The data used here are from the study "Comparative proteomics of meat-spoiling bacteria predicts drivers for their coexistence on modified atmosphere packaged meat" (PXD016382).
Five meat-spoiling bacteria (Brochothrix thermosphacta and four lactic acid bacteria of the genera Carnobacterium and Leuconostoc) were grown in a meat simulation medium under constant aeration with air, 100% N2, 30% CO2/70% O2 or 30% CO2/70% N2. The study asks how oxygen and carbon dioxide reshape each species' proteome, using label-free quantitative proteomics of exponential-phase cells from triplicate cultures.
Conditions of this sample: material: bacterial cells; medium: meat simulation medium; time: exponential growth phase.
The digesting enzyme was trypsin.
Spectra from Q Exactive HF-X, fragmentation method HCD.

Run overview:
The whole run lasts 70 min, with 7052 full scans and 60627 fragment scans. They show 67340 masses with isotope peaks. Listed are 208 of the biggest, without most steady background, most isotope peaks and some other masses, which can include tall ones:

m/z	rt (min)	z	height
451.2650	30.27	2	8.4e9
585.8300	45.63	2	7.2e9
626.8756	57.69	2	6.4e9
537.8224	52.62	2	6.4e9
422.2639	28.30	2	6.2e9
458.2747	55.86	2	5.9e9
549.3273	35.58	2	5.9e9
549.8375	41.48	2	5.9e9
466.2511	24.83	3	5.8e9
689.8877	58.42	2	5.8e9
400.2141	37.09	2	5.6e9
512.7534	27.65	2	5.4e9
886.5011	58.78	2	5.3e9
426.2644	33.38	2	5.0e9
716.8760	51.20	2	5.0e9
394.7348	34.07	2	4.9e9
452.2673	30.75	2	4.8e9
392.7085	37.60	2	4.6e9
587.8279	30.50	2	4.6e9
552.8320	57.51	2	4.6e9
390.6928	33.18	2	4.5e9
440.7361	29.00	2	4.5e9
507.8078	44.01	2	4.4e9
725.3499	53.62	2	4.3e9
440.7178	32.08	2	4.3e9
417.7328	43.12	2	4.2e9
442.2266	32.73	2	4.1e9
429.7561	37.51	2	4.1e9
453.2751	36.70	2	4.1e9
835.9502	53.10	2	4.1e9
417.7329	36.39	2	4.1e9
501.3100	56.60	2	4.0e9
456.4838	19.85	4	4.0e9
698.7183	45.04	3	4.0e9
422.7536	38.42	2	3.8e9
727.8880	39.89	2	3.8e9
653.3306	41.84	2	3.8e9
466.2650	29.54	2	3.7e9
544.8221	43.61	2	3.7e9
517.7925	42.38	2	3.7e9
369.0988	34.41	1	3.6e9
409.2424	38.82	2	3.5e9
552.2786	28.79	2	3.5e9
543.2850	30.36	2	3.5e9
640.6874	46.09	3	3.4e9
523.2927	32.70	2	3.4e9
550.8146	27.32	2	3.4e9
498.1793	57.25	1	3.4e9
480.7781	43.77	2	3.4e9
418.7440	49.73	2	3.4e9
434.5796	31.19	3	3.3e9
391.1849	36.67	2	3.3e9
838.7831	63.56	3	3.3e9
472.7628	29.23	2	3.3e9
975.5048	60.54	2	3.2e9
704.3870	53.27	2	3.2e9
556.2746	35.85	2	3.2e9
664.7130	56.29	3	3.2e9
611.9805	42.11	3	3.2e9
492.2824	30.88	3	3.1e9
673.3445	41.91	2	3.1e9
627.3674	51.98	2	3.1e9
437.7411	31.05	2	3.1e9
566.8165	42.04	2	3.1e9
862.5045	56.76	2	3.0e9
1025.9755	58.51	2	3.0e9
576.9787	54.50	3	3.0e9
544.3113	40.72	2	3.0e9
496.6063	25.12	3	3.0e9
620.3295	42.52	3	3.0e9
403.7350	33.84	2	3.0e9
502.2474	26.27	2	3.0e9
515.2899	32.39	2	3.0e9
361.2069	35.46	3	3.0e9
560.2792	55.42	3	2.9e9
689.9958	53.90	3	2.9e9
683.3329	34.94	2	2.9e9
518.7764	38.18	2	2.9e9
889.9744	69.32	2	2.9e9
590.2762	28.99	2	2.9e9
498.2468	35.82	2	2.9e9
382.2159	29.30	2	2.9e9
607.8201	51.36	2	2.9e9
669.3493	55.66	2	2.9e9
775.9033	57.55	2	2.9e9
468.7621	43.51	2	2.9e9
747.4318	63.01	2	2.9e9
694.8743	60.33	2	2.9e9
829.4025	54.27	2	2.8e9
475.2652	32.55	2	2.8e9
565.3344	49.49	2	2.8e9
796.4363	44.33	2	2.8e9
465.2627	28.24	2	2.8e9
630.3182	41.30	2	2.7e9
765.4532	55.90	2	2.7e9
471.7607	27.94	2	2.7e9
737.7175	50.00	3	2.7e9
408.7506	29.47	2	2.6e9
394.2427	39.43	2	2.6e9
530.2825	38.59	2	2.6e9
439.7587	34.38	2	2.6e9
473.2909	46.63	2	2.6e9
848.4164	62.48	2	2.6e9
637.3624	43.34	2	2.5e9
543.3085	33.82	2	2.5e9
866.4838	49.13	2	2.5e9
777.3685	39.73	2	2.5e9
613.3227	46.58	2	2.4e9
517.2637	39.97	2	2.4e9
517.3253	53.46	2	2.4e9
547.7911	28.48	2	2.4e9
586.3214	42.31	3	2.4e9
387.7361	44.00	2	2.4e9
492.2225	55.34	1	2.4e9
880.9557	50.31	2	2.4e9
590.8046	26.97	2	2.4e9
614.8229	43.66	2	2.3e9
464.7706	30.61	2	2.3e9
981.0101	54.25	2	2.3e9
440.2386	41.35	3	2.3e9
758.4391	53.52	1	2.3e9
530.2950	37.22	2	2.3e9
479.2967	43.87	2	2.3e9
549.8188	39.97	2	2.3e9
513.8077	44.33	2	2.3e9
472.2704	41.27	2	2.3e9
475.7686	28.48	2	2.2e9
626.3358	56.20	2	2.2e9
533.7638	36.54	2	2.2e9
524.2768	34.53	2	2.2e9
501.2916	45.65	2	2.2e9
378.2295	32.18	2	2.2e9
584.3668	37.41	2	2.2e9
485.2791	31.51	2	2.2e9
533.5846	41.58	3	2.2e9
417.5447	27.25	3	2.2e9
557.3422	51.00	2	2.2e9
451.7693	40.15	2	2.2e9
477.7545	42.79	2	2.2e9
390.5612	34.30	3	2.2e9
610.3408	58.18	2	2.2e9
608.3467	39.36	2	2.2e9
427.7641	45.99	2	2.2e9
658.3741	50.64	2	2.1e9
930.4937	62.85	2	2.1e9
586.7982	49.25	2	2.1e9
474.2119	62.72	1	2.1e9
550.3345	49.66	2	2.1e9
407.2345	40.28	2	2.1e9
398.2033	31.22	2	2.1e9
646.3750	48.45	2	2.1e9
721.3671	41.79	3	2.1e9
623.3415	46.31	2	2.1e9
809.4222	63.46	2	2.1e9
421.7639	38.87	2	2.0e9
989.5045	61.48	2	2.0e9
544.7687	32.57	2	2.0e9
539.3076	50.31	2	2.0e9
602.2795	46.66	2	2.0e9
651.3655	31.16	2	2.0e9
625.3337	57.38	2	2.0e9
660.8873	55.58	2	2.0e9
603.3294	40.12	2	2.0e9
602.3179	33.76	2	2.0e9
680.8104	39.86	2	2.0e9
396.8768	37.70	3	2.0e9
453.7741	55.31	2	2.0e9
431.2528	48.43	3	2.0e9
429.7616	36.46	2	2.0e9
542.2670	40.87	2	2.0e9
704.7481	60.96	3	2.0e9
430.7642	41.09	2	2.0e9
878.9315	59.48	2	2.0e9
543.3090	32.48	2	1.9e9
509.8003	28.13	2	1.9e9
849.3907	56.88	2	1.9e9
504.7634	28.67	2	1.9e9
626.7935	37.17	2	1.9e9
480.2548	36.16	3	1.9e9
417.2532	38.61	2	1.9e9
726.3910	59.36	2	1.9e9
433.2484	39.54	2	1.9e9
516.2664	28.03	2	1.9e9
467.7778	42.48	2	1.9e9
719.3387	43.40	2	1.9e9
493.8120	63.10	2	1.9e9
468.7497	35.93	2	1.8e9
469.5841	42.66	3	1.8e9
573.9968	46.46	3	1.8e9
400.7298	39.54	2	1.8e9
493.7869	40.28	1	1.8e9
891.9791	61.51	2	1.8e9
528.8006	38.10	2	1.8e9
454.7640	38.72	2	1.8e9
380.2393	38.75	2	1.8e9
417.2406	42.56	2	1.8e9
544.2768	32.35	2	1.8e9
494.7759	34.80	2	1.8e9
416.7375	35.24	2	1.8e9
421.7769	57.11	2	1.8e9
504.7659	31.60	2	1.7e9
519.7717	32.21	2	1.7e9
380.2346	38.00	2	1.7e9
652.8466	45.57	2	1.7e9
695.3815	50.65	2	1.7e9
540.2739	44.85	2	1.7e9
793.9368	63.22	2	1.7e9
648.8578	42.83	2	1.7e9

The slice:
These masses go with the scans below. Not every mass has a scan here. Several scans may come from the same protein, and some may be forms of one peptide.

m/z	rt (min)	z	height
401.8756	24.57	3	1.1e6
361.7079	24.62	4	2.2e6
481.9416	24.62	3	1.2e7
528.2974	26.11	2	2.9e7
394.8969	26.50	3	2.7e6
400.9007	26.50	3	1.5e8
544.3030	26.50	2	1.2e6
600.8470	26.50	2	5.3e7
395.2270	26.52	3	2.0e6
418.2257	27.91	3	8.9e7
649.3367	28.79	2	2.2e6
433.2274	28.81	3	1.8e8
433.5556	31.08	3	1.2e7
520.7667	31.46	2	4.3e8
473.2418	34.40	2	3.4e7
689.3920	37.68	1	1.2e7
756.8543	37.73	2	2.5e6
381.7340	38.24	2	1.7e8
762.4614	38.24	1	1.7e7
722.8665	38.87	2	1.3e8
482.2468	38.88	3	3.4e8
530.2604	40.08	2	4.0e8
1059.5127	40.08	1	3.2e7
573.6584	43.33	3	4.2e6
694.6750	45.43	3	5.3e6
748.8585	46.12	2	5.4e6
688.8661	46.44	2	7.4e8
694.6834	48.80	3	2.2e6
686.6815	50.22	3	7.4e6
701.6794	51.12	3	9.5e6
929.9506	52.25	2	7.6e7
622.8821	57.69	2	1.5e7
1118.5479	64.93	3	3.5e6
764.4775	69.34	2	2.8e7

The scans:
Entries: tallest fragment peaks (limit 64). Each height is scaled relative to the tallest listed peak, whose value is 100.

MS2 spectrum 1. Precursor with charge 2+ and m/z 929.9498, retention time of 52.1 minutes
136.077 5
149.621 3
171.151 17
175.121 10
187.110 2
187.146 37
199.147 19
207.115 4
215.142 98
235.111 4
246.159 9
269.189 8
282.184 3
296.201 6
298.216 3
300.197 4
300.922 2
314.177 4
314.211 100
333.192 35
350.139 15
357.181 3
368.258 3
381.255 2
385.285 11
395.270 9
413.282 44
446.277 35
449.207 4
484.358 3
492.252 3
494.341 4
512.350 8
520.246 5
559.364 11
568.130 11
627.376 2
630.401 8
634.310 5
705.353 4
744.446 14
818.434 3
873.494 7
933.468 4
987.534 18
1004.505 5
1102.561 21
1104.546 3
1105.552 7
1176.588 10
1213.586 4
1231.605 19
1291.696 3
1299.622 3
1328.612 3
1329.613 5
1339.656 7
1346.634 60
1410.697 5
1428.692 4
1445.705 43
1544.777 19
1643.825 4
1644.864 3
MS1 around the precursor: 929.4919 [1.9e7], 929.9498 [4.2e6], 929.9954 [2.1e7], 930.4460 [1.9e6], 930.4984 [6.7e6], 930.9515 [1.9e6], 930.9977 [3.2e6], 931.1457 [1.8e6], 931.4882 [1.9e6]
Ion assignments:
- 136.077: immonium Y
- 207.115: a2
- 235.111: b2
- 350.139: b3
- 449.207: b4
- 492.252: a5
- 520.246: b5
- 634.310: y6
- 705.353: y7
- 818.434: y8
- 933.468: y9
- 1004.505: y10
- 1105.552: y11
- 1176.588: y12
- 1339.656: y13
- 1410.697: y14
Peptide candidates:
* AYDVAYATADLAGDVTDK: 90%
From: YtxH domain-containing protein (KII88_01595, A0AB35FY19)
Probably co-isolated: TLVVVDEDNENAILSAR (2+), giving y1 175.121, b2 215.142, y2 246.159, b3 314.211, y3 333.192, b4 413.282, y4 446.277, b5 512.350, y5 559.364, b6 627.376, y6 630.401, y7 744.446, y8 873.494, y9 987.534, y10 1102.561, y11 1231.605, b12 1299.622, y12 1346.634, y13 1445.705, y14 1544.777

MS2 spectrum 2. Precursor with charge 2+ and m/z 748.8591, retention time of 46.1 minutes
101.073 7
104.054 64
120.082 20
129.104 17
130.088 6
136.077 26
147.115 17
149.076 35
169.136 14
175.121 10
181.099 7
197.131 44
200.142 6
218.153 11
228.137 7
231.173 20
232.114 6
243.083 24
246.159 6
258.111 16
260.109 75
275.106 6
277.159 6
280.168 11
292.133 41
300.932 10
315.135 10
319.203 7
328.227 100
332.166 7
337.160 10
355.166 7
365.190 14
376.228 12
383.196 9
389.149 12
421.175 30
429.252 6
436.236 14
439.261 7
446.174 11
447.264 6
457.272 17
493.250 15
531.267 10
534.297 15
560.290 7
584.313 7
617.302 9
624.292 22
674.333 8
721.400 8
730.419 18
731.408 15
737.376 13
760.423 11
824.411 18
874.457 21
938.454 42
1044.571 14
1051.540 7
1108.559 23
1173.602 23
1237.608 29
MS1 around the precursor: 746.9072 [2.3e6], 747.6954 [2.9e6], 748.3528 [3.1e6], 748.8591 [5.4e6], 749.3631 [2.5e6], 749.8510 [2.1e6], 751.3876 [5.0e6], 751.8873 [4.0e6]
Ion assignments:
- 101.073: immonium Q
- 104.054: immonium M
- 129.104: y1-H2O
- 130.088: y1-NH3
- 147.115: y1
- 200.142: y2-H2O
- 218.153: y2
- 232.114: a2
- 243.083: b2-NH3
- 260.109: b2
- 315.135: int(QEG)
- 332.166: int(SLM)
- 365.190: y3
- 389.149: b3
- 429.252: y4-CH4SO
- 446.174: b4
- 493.250: y4
- 560.290: y5-CH4SO
- 624.292: y5
- 674.333: y12-H2O^2
- 737.376: y6
- 824.411: y7
- 874.457: y8-CH4SO
- 938.454: y8
- 1051.540: y9
- 1108.559: y10
- 1173.602: y11-CH4SO
- 1237.608: y11
Peptide candidates:
* MQEGINSLMQM[Oxidation]AK: 99%
From: Acetyl-coenzyme A carboxylase carboxyl transferase subunit beta (accD, A0A9Q3XSK7)

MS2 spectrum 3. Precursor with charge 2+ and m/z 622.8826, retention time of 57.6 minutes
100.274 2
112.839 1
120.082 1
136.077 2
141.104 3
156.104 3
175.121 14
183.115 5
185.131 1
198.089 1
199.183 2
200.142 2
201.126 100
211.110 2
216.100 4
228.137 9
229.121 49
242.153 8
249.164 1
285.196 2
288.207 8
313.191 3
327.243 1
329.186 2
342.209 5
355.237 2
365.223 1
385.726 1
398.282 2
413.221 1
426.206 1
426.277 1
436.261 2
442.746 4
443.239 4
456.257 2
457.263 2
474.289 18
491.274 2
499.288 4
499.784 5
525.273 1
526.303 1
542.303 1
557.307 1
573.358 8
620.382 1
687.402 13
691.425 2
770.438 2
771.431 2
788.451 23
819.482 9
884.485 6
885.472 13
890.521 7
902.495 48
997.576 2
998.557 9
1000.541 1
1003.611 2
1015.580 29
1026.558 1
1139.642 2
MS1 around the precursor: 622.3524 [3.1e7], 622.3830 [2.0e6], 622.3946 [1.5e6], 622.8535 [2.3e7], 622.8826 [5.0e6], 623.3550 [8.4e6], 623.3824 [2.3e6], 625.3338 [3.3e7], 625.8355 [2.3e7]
Ion assignments:
- 120.082: immonium F
- 242.153: b3
- 327.243: a4
- 355.237: b4
- 365.223: y3
- 398.282: a5
- 426.277: b5
- 436.261: y4
- 620.382: y6
- 691.425: y7
- 819.482: y9
- 890.521: y10
- 1003.611: y11
Peptide candidates:
* AGILAGAAAIAAFK: 85%
* something else: 15%
From: YtxH domain-containing protein (KII88_01595, A0AB35FY19)

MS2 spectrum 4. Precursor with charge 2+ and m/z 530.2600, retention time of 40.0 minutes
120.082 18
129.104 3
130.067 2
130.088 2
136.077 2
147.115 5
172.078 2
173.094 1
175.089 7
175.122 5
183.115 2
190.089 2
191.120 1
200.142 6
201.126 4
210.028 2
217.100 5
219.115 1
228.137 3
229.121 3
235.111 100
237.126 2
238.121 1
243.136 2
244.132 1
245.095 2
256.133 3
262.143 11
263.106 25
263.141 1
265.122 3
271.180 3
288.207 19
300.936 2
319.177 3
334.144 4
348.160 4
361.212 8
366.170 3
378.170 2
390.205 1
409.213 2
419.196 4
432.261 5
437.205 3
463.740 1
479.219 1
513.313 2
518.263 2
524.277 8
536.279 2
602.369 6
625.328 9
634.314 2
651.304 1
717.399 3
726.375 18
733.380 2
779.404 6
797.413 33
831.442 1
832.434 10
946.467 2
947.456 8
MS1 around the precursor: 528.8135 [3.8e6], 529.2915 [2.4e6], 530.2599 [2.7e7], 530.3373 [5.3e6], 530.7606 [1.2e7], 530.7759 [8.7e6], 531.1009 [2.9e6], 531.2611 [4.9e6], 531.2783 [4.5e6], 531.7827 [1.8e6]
Ion assignments:
- 120.082: immonium F
- 129.104: y1-H2O
- 130.088: y1-NH3
- 136.077: immonium Y
- 147.115: y1
- 173.094: int(AT)
- 191.120: int(FA-CO)
- 219.115: int(FA)
- 235.111: a2
- 237.126: int(TY-CO)
- 244.132: y2-H2O
- 245.095: b2-H2O
- 262.143: y2
- 263.106: b2
- 263.141: int(YV)
- 265.122: int(TY)
- 334.144: b3
- 348.160: int(TTY-H2O)
- 361.212: y3
- 366.170: int(TTY)
- 378.170: int(YVD)
- 390.205: y7-H2O^2
- 437.205: int(ATTY)
- 463.740: y8-H2O^2
- 479.219: int(TYVD)
- 524.277: y4
- 625.328: y5
- 726.375: y6
- 779.404: y7-H2O
- 797.413: y7
Peptide candidates:
* DFATTYVDK: 99%
From: YtxH domain-containing protein (KII88_01595, A0AB35FY19)

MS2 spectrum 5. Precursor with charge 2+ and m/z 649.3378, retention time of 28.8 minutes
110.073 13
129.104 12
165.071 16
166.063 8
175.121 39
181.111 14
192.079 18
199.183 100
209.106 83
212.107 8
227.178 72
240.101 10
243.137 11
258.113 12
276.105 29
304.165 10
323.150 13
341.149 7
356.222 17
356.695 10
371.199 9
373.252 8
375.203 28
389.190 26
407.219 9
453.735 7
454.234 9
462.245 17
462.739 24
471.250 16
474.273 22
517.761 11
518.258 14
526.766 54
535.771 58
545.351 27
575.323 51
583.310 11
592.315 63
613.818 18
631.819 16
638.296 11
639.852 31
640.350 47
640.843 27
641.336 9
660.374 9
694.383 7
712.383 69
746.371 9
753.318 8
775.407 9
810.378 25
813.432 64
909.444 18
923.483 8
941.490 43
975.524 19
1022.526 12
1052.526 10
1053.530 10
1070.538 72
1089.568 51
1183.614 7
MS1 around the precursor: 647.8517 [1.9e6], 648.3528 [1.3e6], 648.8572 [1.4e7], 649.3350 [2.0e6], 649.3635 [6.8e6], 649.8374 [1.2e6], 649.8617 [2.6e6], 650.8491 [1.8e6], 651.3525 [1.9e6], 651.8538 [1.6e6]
Ion assignments:
- 110.073: immonium H
- 129.104: y1-H2O
- 181.111: a2
- 209.106: b2
- 323.150: b3
- 545.351: y4
- 613.818: y10^2
- 638.296: b6
- 660.374: y5
- 753.318: b7
- 775.407: y6
- 975.524: y8
- 1022.526: b9
- 1089.568: y9
Peptide candidates:
* AHNSLDDLREK: 99%
From: YtxH domain-containing protein (KII88_01595, A0AB35FY19)
Probably co-isolated: ILEQTHTVAER (2+), giving y1 175.121, b2 227.178, y2 304.165, b3 356.222, y3 375.203, y4 474.273, y5 575.323, y6 712.383, y7 813.432, y8 941.490, y9 1070.538, y10 1183.614

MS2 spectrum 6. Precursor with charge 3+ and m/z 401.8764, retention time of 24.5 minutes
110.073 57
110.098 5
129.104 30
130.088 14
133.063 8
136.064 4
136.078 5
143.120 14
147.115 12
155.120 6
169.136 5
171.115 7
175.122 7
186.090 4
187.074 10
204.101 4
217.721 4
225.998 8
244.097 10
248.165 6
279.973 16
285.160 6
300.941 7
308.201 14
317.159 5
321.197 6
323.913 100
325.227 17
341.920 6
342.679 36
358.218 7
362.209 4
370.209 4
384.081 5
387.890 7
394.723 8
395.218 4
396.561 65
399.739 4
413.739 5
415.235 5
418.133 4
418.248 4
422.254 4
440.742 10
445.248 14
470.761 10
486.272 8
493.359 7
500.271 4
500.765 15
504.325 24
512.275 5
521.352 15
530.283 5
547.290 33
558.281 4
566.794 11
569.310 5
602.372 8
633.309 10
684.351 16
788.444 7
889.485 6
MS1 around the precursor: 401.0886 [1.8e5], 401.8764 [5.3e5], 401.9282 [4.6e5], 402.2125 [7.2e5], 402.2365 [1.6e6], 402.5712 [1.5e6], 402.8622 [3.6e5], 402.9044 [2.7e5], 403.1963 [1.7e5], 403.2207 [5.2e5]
Ion assignments:
- 129.104: y1-H2O
- 130.088: y1-NH3
- 147.115: y1
- 187.074: b2
- 394.723: y7^2
- 418.248: y3
- 445.248: y8^2
- 500.271: y9-H2O^2
- 500.765: y9-NH3^2
- 558.281: y10-NH3^2
- 566.794: y10^2
- 602.372: y5
- 788.444: y7
- 889.485: y8
Peptide candidates:
* AN[Deamidated]QTGEALRDK: 85%
* something else: 15%
From: YtxH domain-containing protein (KII88_01595, A0AB35FY19)

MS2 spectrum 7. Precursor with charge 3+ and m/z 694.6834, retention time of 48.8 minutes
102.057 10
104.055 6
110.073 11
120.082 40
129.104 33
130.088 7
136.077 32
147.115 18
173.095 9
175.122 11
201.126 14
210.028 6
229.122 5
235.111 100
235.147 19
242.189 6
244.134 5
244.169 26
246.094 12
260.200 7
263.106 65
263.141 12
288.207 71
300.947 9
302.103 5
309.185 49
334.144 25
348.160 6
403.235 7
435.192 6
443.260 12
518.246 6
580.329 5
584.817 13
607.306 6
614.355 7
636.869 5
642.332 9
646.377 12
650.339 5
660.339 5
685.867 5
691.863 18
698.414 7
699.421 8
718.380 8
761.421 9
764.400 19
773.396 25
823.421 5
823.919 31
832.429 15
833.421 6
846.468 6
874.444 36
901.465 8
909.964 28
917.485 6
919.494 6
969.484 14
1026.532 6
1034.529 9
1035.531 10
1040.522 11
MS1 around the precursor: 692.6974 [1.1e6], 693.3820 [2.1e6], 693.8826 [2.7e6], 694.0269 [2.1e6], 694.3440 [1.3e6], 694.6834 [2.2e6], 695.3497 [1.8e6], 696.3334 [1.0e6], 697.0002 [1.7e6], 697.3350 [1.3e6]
Ion assignments:
- 110.073: immonium H
- 120.082: immonium F
- 136.077: immonium Y
- 173.095: int(AT)
- 175.122: y1
- 201.126: int(SL)
- 229.122: int(LD)
- 235.111: a2
- 235.147: int(YV-CO)
- 244.134: int(DK)
- 263.106: b2
- 263.141: int(YV)
- 288.207: y2
- 334.144: b3
- 403.235: y3
- 435.192: b4
- 584.817: y10^2
- 642.332: y11^2
- 691.863: y12^2
- 718.380: y6
- 773.396: y13^2
- 823.919: y14^2
- 832.429: y7
- 874.444: y15^2
- 909.964: y16^2
- 969.484: y8
- 1040.522: y9
Peptide candidates:
* DFATTYVDKAHNSLDDLR via the M+1 peak: 99%
From: YtxH domain-containing protein (KII88_01595, A0AB35FY19)

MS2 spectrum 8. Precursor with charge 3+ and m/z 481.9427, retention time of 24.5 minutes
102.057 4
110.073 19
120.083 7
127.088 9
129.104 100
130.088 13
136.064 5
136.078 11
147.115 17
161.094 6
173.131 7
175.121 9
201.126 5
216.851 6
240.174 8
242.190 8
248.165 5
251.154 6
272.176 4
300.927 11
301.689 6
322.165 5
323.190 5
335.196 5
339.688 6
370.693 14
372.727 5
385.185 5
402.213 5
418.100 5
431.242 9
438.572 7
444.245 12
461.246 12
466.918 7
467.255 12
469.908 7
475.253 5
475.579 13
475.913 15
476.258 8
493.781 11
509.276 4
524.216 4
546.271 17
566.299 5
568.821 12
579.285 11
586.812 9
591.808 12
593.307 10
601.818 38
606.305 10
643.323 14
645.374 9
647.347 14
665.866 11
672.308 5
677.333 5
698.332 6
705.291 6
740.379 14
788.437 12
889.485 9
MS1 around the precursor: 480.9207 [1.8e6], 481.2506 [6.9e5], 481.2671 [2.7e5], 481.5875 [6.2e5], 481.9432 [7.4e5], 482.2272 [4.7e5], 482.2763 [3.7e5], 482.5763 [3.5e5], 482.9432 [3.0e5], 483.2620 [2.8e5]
Relative to scan 6, this peptide measures about 240.20 Da heavier. The peaks in common include scan 6's y1, y7 and y8.
Ion assignments:
- 102.057: immonium E
- 129.104: y1-H2O
- 130.088: y1-NH3
- 147.115: y1
- 242.190: b2
- 301.689: y5^2
- 444.245: y12^3
- 509.276: y9^2
- 566.299: y10^2
- 593.307: y11-NH3^2
- 601.818: y11^2
- 665.866: y12^2
- 788.437: y7
- 889.485: y8
Peptide candidates:
* LKANQTGEALRDK: 99%
From: YtxH domain-containing protein (KII88_01595, A0AB35FY19)

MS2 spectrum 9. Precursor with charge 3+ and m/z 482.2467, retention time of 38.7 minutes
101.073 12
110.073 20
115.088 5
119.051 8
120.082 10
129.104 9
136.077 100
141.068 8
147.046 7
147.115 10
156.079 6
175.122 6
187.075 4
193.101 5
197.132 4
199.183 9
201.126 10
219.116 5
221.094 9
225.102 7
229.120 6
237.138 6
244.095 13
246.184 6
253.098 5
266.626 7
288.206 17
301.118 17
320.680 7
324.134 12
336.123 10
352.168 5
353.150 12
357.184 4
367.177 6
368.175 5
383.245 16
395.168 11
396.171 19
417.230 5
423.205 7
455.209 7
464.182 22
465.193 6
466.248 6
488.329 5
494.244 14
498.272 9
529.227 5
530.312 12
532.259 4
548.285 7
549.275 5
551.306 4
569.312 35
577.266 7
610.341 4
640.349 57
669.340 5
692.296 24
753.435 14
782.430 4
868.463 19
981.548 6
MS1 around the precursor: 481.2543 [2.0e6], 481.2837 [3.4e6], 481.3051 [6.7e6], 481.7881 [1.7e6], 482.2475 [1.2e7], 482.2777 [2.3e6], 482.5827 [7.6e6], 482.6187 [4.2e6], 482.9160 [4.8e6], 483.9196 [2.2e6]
Ion assignments:
- 101.073: immonium Q
- 110.073: immonium H
- 129.104: y1-H2O
- 136.077: immonium Y
- 147.115: y1
- 187.075: int(AD)
- 193.101: a2
- 201.126: int(ID-CO)
- 221.094: b2
- 225.102: int(DH-CO)
- 229.120: int(ID)
- 237.138: int(HV)
- 244.095: int(DQ)
- 246.184: y2
- 253.098: int(DH)
- 301.118: int(GDQ)
- 320.680: y6^2
- 324.134: int(ADH)
- 336.123: b3
- 352.168: int(DHV)
- 357.184: int(DQI)
- 383.245: y3
- 423.205: int(ADHV)
- 464.182: b4
- 498.272: y4
- 549.275: a5
- 569.312: y5
- 577.266: b5
- 640.349: y6
- 692.296: b6
- 753.435: y7
- 868.463: y8
- 981.548: y9
Peptide candidates:
* YGDQIDIAADHVK: 99%
From: YtxH domain-containing protein (KII88_01595, A0AB35FY19)

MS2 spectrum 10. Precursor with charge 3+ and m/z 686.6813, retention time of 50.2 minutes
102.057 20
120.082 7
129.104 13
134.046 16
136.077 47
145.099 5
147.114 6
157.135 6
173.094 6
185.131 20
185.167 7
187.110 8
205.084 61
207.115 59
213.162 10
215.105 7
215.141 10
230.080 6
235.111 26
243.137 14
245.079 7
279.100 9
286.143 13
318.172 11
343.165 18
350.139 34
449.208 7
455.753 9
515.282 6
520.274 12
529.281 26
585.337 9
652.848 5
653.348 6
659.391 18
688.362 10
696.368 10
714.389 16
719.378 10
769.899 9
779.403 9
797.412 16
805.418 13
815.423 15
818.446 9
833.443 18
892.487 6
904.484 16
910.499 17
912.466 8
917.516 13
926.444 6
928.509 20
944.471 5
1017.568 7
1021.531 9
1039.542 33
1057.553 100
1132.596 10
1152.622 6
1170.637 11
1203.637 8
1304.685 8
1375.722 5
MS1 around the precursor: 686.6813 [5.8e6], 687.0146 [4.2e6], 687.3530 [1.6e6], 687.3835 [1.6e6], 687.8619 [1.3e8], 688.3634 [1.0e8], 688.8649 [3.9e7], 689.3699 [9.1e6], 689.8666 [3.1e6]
Against scan 1, this peptide measures about 199.14 Da heavier. Shared peaks include scan 1's b2, b3 and b4. Moved by the same mass: scan 1's y6 to 833.443 (y8 here), y7 to 904.484 (y9 here), y8 to 1017.568 (y10 here), y9 to 1132.596 (y11 here), y10 to 1203.637 (y12 here).
Ion assignments:
- 129.104: y1-H2O
- 136.077: immonium Y
- 147.114: y1
- 207.115: a2
- 235.111: b2
- 286.143: int(DVA)
- 350.139: b3
- 449.208: b4
- 652.848: y13^2
- 653.348: y13^2 iso1
- 688.362: y14^2
- 769.899: y15^2
- 805.418: y16^2
- 833.443: y8
- 904.484: y9
- 912.466: y18^2
- 926.444: b9
- 1017.568: y10
- 1132.596: y11
- 1203.637: y12
- 1304.685: y13
- 1375.722: y14
Peptide candidates:
* AYDVAYATADLAGDVTDKAK: 99%
From: YtxH domain-containing protein (KII88_01595, A0AB35FY19)
Probably co-isolated: NDLIVVGETGLSR (2+), giving b2 230.080, b3 343.165, y7 719.378, y8 818.446, y9 917.516

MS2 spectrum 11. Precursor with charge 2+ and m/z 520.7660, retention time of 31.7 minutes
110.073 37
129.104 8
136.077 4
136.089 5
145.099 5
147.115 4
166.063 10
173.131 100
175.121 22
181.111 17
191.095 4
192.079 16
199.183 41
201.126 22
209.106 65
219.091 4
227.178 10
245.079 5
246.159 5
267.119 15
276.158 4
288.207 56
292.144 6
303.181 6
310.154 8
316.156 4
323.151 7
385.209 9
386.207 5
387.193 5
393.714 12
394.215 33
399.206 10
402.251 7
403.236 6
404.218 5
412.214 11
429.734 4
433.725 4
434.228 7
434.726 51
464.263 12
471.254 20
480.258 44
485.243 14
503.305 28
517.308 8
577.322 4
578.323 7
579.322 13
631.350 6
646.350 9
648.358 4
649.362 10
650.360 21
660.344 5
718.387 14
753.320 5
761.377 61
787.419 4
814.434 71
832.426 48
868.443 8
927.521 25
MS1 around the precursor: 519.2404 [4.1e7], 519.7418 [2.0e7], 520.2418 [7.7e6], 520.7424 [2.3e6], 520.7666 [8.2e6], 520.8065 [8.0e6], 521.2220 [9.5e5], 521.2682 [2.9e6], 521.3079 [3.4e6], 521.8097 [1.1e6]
Compared with scan 5, this peptide measures about 257.14 Da lighter. Shared peaks include that scan's b2, b3 and b7. Moved by the same mass, divided by the ion's charge: that scan's y4 to 288.207 (y2 here), y5 to 403.236 (y3 here), y8 to 718.387 (y6 here), y9 to 832.426 (y7 here), y10^2 to 485.243 (y8^2 here).
Ion assignments:
- 110.073: immonium H
- 175.121: y1
- 181.111: a2
- 191.095: b2-H2O
- 209.106: b2
- 288.207: y2
- 316.156: int(SLD)
- 323.151: b3
- 386.207: y3-NH3
- 403.236: y3
- 485.243: y8^2
- 631.350: y5
- 718.387: y6
- 753.320: b7
- 832.426: y7
Peptide candidates:
* AHNSLDDLR: 99%
From: YtxH domain-containing protein (KII88_01595, A0AB35FY19)

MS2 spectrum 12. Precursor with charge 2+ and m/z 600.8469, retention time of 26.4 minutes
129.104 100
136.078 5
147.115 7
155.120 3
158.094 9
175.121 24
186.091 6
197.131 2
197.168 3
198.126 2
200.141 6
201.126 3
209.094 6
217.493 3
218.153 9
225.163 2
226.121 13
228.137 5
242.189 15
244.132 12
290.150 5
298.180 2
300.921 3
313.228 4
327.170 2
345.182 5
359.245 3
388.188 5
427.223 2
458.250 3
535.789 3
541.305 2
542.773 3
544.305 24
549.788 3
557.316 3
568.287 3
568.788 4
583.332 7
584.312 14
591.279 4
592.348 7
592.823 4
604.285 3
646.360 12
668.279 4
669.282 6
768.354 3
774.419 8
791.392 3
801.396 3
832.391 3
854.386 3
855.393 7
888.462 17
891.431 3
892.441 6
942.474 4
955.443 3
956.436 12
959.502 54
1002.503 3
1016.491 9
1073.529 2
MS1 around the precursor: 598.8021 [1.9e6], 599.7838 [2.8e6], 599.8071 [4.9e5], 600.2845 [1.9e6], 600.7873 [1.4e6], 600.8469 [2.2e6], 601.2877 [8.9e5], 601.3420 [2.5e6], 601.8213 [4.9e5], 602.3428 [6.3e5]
Compared with scan 8, the neutral mass is about 243.13 Da lighter. The peaks in common include scan 8's b2. Moved by the same mass, divided by the ion's charge: that scan's y8 to 646.360 (y6 here), y12^2 to 544.305 (y10^2 here).
Ion assignments:
- 158.094: y1-NH3
- 175.121: y1
- 225.163: b2-NH3
- 242.189: b2
- 313.228: b3
- 359.245: y3
- 535.789: y10-NH3^2
- 544.305: y10^2
- 646.360: y6
- 774.419: y7
- 888.462: y8
- 942.474: y9-NH3
- 959.502: y9
Peptide candidates:
* LKANQTGEALR: 99%
From: YtxH domain-containing protein (KII88_01595, A0AB35FY19)

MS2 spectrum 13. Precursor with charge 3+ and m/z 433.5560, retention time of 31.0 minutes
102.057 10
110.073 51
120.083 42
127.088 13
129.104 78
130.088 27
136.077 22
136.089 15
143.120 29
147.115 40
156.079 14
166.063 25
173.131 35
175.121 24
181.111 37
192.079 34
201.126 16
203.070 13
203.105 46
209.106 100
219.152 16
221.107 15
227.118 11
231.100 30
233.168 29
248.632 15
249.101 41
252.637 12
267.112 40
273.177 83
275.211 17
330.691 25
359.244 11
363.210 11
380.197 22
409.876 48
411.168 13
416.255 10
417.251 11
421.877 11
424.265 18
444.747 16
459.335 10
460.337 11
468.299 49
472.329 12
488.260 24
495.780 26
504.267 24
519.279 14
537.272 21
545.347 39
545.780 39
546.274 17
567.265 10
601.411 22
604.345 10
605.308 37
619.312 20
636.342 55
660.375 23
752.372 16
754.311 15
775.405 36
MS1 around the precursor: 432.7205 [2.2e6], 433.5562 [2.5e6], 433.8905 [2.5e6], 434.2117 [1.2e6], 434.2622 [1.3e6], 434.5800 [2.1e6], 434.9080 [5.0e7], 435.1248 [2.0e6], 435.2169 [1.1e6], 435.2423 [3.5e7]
Relative to scan 5, the neutral mass is about 0.99 Da heavier. The peaks in common include scan 5's b2, y4, y5 and y6. Shifted by that mass: scan 5's b7 to 754.311.
Ion assignments:
- 102.057: immonium E
- 110.073: immonium H
- 129.104: y1-H2O
- 130.088: y1-NH3
- 147.115: y1
- 181.111: a2
- 209.106: b2
- 273.177: y4^2
- 330.691: y5^2
- 409.876: y10^3
- 411.168: b4
- 444.747: y7^2
- 488.260: y8^2
- 545.347: y4
- 545.780: y9^2
- 605.308: y10-H2O^2
- 660.375: y5
- 754.311: b7
- 775.405: y6
Peptide candidates:
* AHN[Deamidated]SLDDLREK: 98%
From: YtxH domain-containing protein (KII88_01595, A0AB35FY19)

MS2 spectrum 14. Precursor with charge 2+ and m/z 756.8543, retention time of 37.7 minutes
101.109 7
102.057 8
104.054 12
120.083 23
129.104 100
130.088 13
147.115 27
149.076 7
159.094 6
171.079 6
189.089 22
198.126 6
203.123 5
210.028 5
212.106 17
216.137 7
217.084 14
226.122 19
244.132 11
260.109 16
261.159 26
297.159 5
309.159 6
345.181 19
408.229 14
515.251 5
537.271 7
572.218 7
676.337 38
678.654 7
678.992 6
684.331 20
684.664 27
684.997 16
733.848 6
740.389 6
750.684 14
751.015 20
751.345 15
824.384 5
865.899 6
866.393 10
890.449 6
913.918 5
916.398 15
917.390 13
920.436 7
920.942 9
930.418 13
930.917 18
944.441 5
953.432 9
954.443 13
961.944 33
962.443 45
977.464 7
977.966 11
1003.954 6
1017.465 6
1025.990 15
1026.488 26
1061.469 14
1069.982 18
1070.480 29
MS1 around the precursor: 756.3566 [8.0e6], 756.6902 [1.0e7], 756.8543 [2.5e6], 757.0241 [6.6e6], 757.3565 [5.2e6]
Compared with scan 2, the neutral mass is about 15.99 Da heavier. Shared peaks include scan 2's b2 and y1. Shifted by that mass: that scan's y8 to 954.443.
Ion assignments:
- 104.054: immonium M
- 129.104: y1-H2O
- 130.088: y1-NH3
- 147.115: y1
- 260.109: b2
- 954.443: y8
Peptide candidates:
* MQEGINSLM[Oxidation]QM[Oxidation]AK: 90%
From: Acetyl-coenzyme A carboxylase carboxyl transferase subunit beta (accD, A0A9Q3XSK7)

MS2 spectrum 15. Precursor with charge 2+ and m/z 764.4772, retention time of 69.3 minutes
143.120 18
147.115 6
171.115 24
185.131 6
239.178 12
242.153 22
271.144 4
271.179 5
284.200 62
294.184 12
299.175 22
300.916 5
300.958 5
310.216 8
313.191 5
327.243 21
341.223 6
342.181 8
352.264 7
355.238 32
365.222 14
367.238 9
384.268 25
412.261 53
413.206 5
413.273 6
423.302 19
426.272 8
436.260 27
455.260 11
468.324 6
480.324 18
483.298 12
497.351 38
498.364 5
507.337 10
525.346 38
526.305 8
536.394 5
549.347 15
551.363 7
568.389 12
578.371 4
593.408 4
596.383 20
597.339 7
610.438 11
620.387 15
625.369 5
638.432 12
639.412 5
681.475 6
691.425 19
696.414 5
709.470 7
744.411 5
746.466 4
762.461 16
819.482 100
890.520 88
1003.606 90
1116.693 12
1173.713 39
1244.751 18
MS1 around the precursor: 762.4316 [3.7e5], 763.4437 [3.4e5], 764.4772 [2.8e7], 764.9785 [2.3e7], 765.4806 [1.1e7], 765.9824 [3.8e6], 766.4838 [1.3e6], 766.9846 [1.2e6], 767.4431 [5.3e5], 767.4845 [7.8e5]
Compared with scan 3, the neutral mass is about 283.19 Da heavier. Shared peaks include that scan's y3, y4, y6, y7, y9, y10 and y11. Moved by the same mass: that scan's b3 to 525.346 (b6 here), b4 to 638.432 (b7 here), b5 to 709.470 (b8 here).
Ion assignments:
- 143.120: a2
- 147.115: y1
- 171.115: b2
- 185.131: int(LA)
- 242.153: int(LAG)
- 271.144: int(AGAA)
- 284.200: b3
- 294.184: y2
- 313.191: int(LAGA)
- 327.243: a4
- 355.238: b4
- 365.222: y3
- 384.268: a5
- 412.261: b5
- 436.260: y4
- 497.351: a6
- 507.337: b6-H2O
- 525.346: b6
- 549.347: y5
- 610.438: a7
- 620.387: y6
- 638.432: b7
- 681.475: a8
- 691.425: y7
- 709.470: b8
- 762.461: y8
- 819.482: y9
- 890.520: y10
- 1003.606: y11
- 1116.693: y12
- 1173.713: y13
- 1244.751: y14
Peptide candidates:
* GILAGILAGAAAIAAFK: 99%
From: YtxH domain-containing protein (KII88_01595, A0AB35FY19)

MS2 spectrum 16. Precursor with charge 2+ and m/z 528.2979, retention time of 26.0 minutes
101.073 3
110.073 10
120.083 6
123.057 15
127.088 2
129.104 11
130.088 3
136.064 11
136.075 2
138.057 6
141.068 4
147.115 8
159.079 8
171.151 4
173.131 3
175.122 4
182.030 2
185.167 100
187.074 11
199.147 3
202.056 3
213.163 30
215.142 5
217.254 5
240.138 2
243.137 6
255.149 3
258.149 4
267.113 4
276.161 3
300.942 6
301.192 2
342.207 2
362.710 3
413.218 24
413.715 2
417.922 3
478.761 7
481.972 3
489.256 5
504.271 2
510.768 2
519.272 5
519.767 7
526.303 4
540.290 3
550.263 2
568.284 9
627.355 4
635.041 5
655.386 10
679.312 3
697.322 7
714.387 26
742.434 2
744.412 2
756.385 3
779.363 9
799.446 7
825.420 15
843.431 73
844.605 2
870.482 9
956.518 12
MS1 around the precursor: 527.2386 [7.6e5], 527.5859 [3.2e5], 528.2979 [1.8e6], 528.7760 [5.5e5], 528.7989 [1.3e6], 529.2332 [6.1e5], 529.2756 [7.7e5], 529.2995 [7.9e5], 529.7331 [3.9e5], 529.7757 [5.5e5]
Ion assignments:
- 110.073: immonium H
- 129.104: y1-H2O
- 130.088: y1-NH3
- 147.115: y1
- 185.167: a2
- 213.163: b2
- 215.142: int(TI)
- 243.137: int(IE)
- 258.149: y2-H2O
- 267.113: int(HE)
- 276.161: y2
- 342.207: b3
- 413.218: y3
- 478.761: y8^2
- 526.303: y4
- 627.355: y5
- 714.387: y6
- 825.420: y7-H2O
- 843.431: y7
- 956.518: y8
Peptide candidates:
* VIESTIHEK: 99%
From: Acetyl-coenzyme A carboxylase carboxyl transferase subunit beta (accD, A0A9Q3XSK7)

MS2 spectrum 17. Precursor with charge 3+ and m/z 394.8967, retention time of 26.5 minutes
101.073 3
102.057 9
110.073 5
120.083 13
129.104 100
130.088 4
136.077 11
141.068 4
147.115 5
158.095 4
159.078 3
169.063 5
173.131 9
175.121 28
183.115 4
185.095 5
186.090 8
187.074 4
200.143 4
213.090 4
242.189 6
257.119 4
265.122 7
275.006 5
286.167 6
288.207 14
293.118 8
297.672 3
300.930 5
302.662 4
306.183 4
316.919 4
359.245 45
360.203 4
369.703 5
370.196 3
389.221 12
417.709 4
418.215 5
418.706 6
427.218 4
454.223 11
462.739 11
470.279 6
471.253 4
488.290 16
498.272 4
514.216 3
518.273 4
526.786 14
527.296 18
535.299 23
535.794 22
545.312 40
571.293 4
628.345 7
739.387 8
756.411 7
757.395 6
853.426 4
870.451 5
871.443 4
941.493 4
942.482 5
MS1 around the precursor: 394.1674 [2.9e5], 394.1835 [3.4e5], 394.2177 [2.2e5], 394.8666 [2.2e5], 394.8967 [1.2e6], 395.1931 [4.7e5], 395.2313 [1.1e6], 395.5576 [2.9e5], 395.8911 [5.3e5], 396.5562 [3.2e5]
Compared with scan 12, the neutral mass is about 18.01 Da lighter. Recurring here: that scan's b2, y1 and y3. Moved by the same mass, divided by the ion's charge: scan 12's y6 to 628.345, y7 to 756.411, y8 to 870.451, y9 to 941.493, y10^2 to 535.299.
Ion assignments:
- 101.073: immonium Q
- 102.057: immonium E
- 141.068: int(T[Dehydrated]G)
- 158.095: y1-NH3
- 159.078: int(GE-CO)
- 169.063: int(GE-H2O)
- 175.121: y1
- 186.090: int(AN)
- 187.074: int(GE)
- 200.143: int(KA)
- 242.189: b2
- 288.207: y2
- 359.245: y3
- 369.703: y7-H2O^2
- 370.196: y7-NH3^2
- 389.221: precursor-NH3^3
- 427.218: y8-NH3^2
- 462.739: y9-NH3^2
- 470.279: y4-H2O
- 471.253: y9^2
- 488.290: y4
- 526.786: y10-NH3^2
- 527.296: y5-H2O
- 535.299: y10^2
- 545.312: y5
- 628.345: y6
- 739.387: y7-NH3
- 756.411: y7
- 853.426: y8-NH3
- 870.451: y8
- 941.493: y9
Peptide candidates:
* LKANQT[Dehydrated]GEALR: 90%
From: YtxH domain-containing protein (KII88_01595, A0AB35FY19)

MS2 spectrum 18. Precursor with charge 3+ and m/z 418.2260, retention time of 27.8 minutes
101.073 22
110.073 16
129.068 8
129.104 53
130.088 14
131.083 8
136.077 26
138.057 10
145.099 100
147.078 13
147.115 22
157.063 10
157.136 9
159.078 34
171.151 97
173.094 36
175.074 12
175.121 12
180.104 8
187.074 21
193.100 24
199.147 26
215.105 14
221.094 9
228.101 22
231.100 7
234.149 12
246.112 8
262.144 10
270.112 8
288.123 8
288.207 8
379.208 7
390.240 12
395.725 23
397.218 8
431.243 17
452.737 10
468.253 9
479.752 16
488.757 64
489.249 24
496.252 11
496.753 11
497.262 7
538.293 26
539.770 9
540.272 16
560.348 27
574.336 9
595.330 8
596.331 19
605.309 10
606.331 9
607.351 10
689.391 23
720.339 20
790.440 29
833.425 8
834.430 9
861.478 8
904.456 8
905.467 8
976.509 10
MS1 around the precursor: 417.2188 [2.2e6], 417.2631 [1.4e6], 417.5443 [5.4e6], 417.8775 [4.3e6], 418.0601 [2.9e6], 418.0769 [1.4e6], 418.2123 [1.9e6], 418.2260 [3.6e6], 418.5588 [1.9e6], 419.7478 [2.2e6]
Ion assignments:
- 129.104: y1-H2O
- 130.088: y1-NH3
- 131.083: y2^2
- 136.077: immonium Y
- 145.099: a2
- 147.115: y1
- 173.094: b2
- 790.440: b7
- 905.467: b8
Peptide candidates:
* TAIYEIVDSNK: 50%
* something else: 50%
From: S8 family serine peptidase (RAK27_10545, A0AAW9JRH9, Carnobacterium maltaromaticum), if the peptide is right
Probably co-isolated: TASSAIDHAYSK (3+), giving y2 234.149, y4 468.253, y5 605.309, y6 720.339, y7 833.425

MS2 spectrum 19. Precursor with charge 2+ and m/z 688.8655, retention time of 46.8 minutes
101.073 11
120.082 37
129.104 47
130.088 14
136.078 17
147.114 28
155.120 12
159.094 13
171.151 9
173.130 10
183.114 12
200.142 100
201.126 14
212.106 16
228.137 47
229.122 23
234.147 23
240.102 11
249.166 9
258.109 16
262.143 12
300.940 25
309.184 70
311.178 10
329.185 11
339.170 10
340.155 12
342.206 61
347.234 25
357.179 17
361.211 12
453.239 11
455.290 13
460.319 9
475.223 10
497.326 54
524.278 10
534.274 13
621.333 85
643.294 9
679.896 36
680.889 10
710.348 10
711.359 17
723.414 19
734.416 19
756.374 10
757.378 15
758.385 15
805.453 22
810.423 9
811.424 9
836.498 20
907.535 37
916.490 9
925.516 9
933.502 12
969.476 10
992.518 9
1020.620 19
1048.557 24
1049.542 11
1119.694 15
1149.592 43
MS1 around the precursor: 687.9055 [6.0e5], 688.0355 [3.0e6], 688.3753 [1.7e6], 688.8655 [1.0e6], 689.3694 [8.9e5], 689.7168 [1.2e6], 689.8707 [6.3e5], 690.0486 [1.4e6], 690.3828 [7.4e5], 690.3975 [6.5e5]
Ion assignments:
- 101.073: immonium Q
- 129.104: y1-H2O
- 130.088: y1-NH3
- 136.078: immonium Y
- 147.114: y1
- 200.142: a2
- 228.137: b2
- 262.143: y2
- 311.178: b3-H2O
- 329.185: b3
- 361.211: y3
- 475.223: int(PYVD)
- 524.278: y4
- 621.333: y5
- 734.416: y6
- 805.453: y7
- 916.490: y8-NH3
- 1149.592: y10
Peptide candidates:
* NLTDQALPYVDK: 99%
From: YtxH domain-containing protein (KII88_01595, A0AB35FY19)

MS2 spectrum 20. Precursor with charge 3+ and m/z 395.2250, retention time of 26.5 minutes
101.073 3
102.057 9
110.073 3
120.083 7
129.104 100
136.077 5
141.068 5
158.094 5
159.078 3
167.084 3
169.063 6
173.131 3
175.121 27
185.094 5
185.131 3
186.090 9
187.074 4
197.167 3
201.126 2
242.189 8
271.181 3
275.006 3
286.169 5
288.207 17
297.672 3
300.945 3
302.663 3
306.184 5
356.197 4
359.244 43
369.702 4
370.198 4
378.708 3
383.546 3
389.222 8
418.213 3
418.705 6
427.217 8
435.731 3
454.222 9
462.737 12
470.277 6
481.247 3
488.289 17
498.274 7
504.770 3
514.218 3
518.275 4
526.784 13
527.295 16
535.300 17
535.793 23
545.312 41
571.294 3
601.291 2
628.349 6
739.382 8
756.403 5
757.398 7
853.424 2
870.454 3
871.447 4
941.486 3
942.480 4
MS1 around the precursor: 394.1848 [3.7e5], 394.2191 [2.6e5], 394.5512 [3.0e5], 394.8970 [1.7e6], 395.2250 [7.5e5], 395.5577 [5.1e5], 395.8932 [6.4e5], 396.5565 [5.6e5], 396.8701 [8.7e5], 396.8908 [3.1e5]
Ion assignments:
- 102.057: immonium E
- 141.068: int(TG-H2O)
- 158.094: y1-NH3
- 159.078: int(TG)
- 169.063: int(GE-H2O)
- 175.121: y1
- 185.131: int(AL)
- 186.090: int(AN)
- 187.074: int(GE)
- 242.189: b2
- 271.181: y2-NH3
- 288.207: y2
- 359.244: y3
- 370.198: y7-H2O^2
- 389.222: precursor-H2O^3
- 427.217: y8-H2O^2
- 462.737: y9-H2O^2
- 470.277: y4-H2O
- 488.289: y4
- 526.784: y10-H2O^2
- 527.295: y5-H2O
- 535.793: y10^2
- 545.312: y5
- 628.349: y6-H2O
- 739.382: y7-H2O
- 757.398: y7
- 853.424: y8-H2O
- 942.480: y9
Peptide candidates:
* LKANQ[Ammonia-loss]TGEALR: 50%
* LKAN[Ammonia-loss]QTGEALR: 25%
* something else: 25%
Localization is not certain.
From: YtxH domain-containing protein (KII88_01595, A0AB35FY19), if the peptide is right

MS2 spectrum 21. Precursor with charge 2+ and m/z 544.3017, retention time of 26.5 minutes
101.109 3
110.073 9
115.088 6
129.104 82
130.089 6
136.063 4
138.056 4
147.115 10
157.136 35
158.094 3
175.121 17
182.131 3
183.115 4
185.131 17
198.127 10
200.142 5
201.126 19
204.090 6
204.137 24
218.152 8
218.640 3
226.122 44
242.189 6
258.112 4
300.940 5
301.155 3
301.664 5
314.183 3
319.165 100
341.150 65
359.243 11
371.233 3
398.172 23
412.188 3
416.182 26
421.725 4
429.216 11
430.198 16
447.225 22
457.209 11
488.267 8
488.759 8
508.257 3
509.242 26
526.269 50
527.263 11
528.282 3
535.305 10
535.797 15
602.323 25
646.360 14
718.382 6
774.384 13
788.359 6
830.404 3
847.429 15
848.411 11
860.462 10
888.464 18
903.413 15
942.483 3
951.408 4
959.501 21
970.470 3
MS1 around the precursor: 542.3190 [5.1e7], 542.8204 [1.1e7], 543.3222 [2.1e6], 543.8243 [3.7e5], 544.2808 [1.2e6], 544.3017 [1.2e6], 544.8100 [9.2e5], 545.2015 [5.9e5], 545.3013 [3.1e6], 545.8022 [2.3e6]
Relative to scan 12, this peptide measures about 113.09 Da lighter. The two peak together, so the shorter may have broken off the longer in the ion source. The peaks in common include that scan's y1, y3, y6, y8 and y9. Shifted by that mass: scan 12's b3 to 200.142 (b2 here).
Ion assignments:
- 101.109: a1
- 158.094: y1-NH3
- 175.121: y1
- 182.131: b2-H2O
- 183.115: b2-NH3
- 200.142: b2
- 314.183: b3
- 359.243: y3
- 526.269: b5-NH3
- 528.282: y5-NH3
- 535.305: precursor-H2O^2
- 535.797: precursor-NH3^2
- 646.360: y6
- 888.464: y8
- 942.483: y9-NH3
- 959.501: y9
Peptide candidates:
* KANQTGEALR: 99%
From: YtxH domain-containing protein (KII88_01595, A0AB35FY19)

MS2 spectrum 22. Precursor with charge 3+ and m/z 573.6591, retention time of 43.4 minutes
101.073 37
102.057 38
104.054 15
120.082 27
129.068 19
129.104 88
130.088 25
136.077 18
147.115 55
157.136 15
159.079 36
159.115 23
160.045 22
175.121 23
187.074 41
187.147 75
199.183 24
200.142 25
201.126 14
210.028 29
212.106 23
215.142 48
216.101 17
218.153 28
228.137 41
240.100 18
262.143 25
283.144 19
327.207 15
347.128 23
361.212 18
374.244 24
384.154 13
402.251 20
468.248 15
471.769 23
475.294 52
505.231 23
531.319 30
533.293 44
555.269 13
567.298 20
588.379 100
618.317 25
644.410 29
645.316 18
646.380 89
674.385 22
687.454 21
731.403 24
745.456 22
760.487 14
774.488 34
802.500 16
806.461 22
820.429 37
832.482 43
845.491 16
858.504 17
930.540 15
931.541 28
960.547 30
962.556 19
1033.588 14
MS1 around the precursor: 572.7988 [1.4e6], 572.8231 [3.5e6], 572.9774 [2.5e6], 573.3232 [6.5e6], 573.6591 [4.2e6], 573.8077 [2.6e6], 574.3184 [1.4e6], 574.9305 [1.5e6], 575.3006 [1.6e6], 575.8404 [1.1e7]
Ion assignments:
- 101.073: immonium Q
- 102.057: immonium E
- 129.104: y1-H2O
- 130.088: y1-NH3
- 147.115: y1
- 159.115: y3^2
- 200.142: b2
- 201.126: y2-NH3
- 218.153: y2
- 228.137: int(GVA)
- 374.244: y4
- 471.769: y10-H2O^2
- 475.294: y5
- 588.379: y6
- 687.454: y7
- 774.488: y8
- 960.547: y10
Peptide candidates:
* AKSQTELGESVLTGVAK via the M+1 peak: 99%
From: Acetyl-coenzyme A carboxylase carboxyl transferase subunit beta (accD, A0A9Q3XSK7)

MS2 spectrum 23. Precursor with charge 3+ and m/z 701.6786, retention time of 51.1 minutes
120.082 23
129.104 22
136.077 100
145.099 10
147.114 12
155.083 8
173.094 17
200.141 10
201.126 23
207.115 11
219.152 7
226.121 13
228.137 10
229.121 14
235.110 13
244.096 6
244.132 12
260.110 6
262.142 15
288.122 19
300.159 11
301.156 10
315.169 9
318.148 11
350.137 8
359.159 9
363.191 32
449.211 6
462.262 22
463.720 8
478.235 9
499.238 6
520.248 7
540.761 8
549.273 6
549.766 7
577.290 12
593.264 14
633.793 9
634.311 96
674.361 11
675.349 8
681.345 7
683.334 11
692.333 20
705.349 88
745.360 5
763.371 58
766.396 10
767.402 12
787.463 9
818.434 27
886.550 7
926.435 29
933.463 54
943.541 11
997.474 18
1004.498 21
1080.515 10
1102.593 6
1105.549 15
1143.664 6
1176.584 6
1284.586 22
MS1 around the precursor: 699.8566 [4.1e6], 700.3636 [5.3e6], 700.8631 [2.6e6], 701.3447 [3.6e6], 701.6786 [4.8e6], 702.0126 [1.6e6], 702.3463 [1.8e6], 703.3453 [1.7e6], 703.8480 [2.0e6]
Ion assignments:
- 129.104: y1-H2O
- 136.077: immonium Y
- 147.114: y1
- 173.094: y3-H2O^2
- 200.141: int(KA)
- 201.126: int(VT)
- 207.115: int(AY-CO)
- 226.121: b2-H2O
- 229.121: int(DL)
- 235.110: int(AY)
- 244.096: int(AGD)
- 244.132: b2
- 262.142: y2
- 288.122: int(TAD)
- 300.159: int(ADL)
- 315.169: b3
- 350.137: int(AYD)
- 359.159: int(ATAD)
- 363.191: y3
- 449.211: int(AYDV)
- 462.262: y4
- 463.720: b8^2
- 478.235: b4
- 499.238: b9^2
- 540.761: b10-H2O^2
- 549.766: b10^2
- 577.290: y5
- 593.264: b5
- 633.793: b12-H2O^2
- 634.311: y6
- 692.333: b6
- 705.349: y7
- 745.360: b7-H2O
- 763.371: b7
- 818.434: y8
- 926.435: b8
- 933.463: y9
- 997.474: b9
- 1004.498: y10
- 1080.515: b10-H2O
- 1105.549: y11
- 1176.584: y12
- 1284.586: b12
Peptide candidates:
* DKAYDVAYATADLAGDVTDK via the M+1 peak: 99%
From: YtxH domain-containing protein (KII88_01595, A0AB35FY19)

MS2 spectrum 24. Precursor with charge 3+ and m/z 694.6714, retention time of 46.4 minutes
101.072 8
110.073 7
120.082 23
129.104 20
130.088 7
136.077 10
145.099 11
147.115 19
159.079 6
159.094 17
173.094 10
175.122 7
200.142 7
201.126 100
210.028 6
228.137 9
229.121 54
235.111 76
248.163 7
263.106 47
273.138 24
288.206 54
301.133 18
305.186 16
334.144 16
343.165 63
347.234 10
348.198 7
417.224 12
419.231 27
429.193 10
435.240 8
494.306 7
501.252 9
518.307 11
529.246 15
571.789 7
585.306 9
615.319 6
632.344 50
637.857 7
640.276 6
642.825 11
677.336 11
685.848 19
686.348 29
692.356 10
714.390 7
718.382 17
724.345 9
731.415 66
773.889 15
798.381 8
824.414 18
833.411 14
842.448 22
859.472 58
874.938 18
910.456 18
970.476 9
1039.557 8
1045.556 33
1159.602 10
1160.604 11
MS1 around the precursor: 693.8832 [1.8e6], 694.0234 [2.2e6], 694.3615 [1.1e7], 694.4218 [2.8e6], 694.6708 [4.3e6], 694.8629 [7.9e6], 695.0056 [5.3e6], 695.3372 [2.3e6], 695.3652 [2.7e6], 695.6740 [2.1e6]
Compared with scan 11, the neutral mass is about 1041.47 Da heavier. Shared peaks include scan 11's y1, y2 and y6.
Ion assignments:
- 110.073: immonium H
- 120.082: immonium F
- 136.077: immonium Y
- 175.122: y1
- 235.111: a2
- 263.106: b2
- 288.206: y2
- 334.144: b3
- 585.306: y10^2
- 642.825: y11^2
- 692.356: y12^2
- 718.382: y6
- 773.889: y13^2
- 798.381: b7
- 824.414: y14^2
- 833.411: y7
- 874.938: y15^2
- 910.456: y16^2
- 970.476: y8
Peptide candidates:
* DFATTYVDKAHN[Deamidated]SLDDLR: 98%
From: YtxH domain-containing protein (KII88_01595, A0AB35FY19)

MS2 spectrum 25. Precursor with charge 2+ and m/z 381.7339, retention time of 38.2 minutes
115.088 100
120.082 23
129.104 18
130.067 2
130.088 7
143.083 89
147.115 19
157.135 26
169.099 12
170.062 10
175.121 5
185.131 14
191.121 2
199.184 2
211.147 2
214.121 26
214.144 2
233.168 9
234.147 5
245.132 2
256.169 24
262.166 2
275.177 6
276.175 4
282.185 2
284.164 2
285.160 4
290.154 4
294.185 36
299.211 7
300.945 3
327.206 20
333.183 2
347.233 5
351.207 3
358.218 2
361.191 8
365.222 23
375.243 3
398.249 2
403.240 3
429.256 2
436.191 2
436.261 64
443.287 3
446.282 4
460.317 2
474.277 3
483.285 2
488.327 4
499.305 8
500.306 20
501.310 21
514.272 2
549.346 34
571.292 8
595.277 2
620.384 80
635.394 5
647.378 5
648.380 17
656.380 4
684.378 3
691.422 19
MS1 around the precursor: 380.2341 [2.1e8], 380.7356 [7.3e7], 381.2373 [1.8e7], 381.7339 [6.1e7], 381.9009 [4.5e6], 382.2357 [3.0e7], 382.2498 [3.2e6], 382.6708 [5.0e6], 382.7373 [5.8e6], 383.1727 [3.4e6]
Compared with scan 3, the neutral mass is about 482.30 Da lighter. The peaks in common include scan 3's y3, y4, y6 and y7.
Ion assignments:
- 115.088: a2
- 120.082: immonium F
- 129.104: y1-H2O
- 130.088: y1-NH3
- 143.083: b2
- 147.115: y1
- 157.135: int(AI-CO)
- 185.131: int(AI)
- 214.121: b3
- 256.169: int(AAI)
- 275.177: y5^2
- 276.175: y2-H2O
- 290.154: int(AAF)
- 294.185: y2
- 299.211: a4
- 327.206: b4
- 365.222: y3
- 398.249: b5
- 403.240: int(IAAF)
- 436.261: y4
- 549.346: y5
- 620.384: y6
- 691.422: y7
Peptide candidates:
* AAAIAAFK: 99%
From: YtxH domain-containing protein (KII88_01595, A0AB35FY19)

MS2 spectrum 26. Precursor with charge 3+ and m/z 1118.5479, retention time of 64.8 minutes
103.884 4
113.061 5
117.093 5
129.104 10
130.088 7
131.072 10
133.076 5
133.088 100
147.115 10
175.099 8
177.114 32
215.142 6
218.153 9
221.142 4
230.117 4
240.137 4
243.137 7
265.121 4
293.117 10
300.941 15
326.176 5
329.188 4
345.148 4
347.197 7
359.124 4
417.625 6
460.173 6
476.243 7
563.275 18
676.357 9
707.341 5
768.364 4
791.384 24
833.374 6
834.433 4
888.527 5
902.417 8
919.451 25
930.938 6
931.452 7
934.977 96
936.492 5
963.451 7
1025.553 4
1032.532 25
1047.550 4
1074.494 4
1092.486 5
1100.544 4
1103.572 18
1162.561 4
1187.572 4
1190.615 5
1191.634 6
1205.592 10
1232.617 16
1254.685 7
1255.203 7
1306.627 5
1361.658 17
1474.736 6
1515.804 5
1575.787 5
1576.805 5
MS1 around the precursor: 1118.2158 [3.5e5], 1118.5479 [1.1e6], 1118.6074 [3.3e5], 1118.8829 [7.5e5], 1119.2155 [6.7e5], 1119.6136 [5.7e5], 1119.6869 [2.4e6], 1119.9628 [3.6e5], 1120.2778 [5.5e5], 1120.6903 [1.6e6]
Ion assignments:
- 129.104: y1-H2O
- 130.088: y1-NH3
- 147.115: y1
- 218.153: y2
- 240.137: b2-H2O
- 329.188: y3-H2O
- 347.197: y3
- 359.124: int(NED)
- 460.173: int(TQDD)
- 476.243: y4
- 563.275: y5
- 676.357: y6
- 791.384: y7
- 902.417: y8-NH3
- 919.451: y8
- 930.938: b16-H2O^2
- 963.451: b8
- 1032.532: y9
- 1074.494: b9-H2O
- 1092.486: b9
- 1103.572: y10
- 1187.572: b10-H2O
- 1205.592: b10
- 1232.617: y11
- 1306.627: b11
- 1361.658: y12
- 1474.736: y13
- 1575.787: y14
Peptide candidates:
* EKFSNEDIELTQDDLTLEEALQDLSEEAK via the M+1 peak: 65%
* EKFSNEDIELTQDDLTLEEALQN[Deamidated]LSEEAK via the M+1 peak: 25%

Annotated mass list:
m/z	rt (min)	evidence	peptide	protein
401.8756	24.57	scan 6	AN[Deamidated]QTGEALRDK	YtxH domain-containing protein (A0AB35FY19)
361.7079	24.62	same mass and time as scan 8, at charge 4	LKANQTGEALRDK	YtxH domain-containing protein (A0AB35FY19)
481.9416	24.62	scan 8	LKANQTGEALRDK	YtxH domain-containing protein (A0AB35FY19)
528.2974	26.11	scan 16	VIESTIHEK	accD
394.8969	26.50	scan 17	LKANQT[Dehydrated]GEALR	YtxH domain-containing protein (A0AB35FY19)
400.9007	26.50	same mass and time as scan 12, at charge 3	LKANQTGEALR	YtxH domain-containing protein (A0AB35FY19)
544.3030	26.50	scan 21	KANQTGEALR	YtxH domain-containing protein (A0AB35FY19)
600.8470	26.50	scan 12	LKANQTGEALR	YtxH domain-containing protein (A0AB35FY19)
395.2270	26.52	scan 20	LKANQ[Ammonia-loss]TGEALR (only a guess)	YtxH domain-containing protein (A0AB35FY19), if the peptide is right
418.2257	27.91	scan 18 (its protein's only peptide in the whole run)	TAIYEIVDSNK (only a guess)	S8 family serine peptidase (A0AAW9JRH9), if the peptide is right (rests on one peptide)
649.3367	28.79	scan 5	AHNSLDDLREK	YtxH domain-containing protein (A0AB35FY19)
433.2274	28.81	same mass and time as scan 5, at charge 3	AHNSLDDLREK	YtxH domain-containing protein (A0AB35FY19)
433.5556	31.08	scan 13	AHN[Deamidated]SLDDLREK	YtxH domain-containing protein (A0AB35FY19)
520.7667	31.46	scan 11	AHNSLDDLR	YtxH domain-containing protein (A0AB35FY19)
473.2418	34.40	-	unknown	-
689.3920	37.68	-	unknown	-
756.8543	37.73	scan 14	MQEGINSLM[Oxidation]QM[Oxidation]AK	accD
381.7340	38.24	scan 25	AAAIAAFK	YtxH domain-containing protein (A0AB35FY19)
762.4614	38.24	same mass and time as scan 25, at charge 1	AAAIAAFK	YtxH domain-containing protein (A0AB35FY19)
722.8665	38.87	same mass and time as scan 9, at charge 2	YGDQIDIAADHVK	YtxH domain-containing protein (A0AB35FY19)
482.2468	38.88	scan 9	YGDQIDIAADHVK	YtxH domain-containing protein (A0AB35FY19)
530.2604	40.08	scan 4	DFATTYVDK	YtxH domain-containing protein (A0AB35FY19)
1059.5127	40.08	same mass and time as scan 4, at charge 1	DFATTYVDK	YtxH domain-containing protein (A0AB35FY19)
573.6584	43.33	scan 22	AKSQTELGESVLTGVAK via the M+1 peak	accD
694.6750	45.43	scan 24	DFATTYVDKAHN[Deamidated]SLDDLR	YtxH domain-containing protein (A0AB35FY19)
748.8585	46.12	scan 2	MQEGINSLMQM[Oxidation]AK	accD
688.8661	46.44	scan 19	NLTDQALPYVDK	YtxH domain-containing protein (A0AB35FY19)
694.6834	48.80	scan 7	DFATTYVDKAHNSLDDLR via the M+1 peak	YtxH domain-containing protein (A0AB35FY19)
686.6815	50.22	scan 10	AYDVAYATADLAGDVTDKAK	YtxH domain-containing protein (A0AB35FY19)
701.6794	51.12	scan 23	DKAYDVAYATADLAGDVTDK via the M+1 peak	YtxH domain-containing protein (A0AB35FY19)
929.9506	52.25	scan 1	AYDVAYATADLAGDVTDK	YtxH domain-containing protein (A0AB35FY19)
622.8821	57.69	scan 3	AGILAGAAAIAAFK	YtxH domain-containing protein (A0AB35FY19)
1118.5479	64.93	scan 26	EKFSNEDIELTQDDLTLEEALQDLSEEAK via the M+1 peak (uncertain)	-
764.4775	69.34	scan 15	GILAGILAGAAAIAAFK	YtxH domain-containing protein (A0AB35FY19)

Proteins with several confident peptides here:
- Scans 1, 3, 4, 5, 6, 7, 8, 9, 10, 11, 12, 13, 15, 17, 19, 21, 23, 24 and 25: 16 peptides of YtxH domain-containing protein (KII88_01595, A0AB35FY19). These scans cover residues 6-22, 34-66, 80-104 and 107-126 of its 196 residues. Scan 20 may belong here too.
- Scans 2, 14, 16 and 22: 3 peptides of Acetyl-coenzyme A carboxylase carboxyl transferase subunit beta (accD, A0A9Q3XSK7). These scans cover residues 95-111, 164-176 and 229-237 of its 279 residues.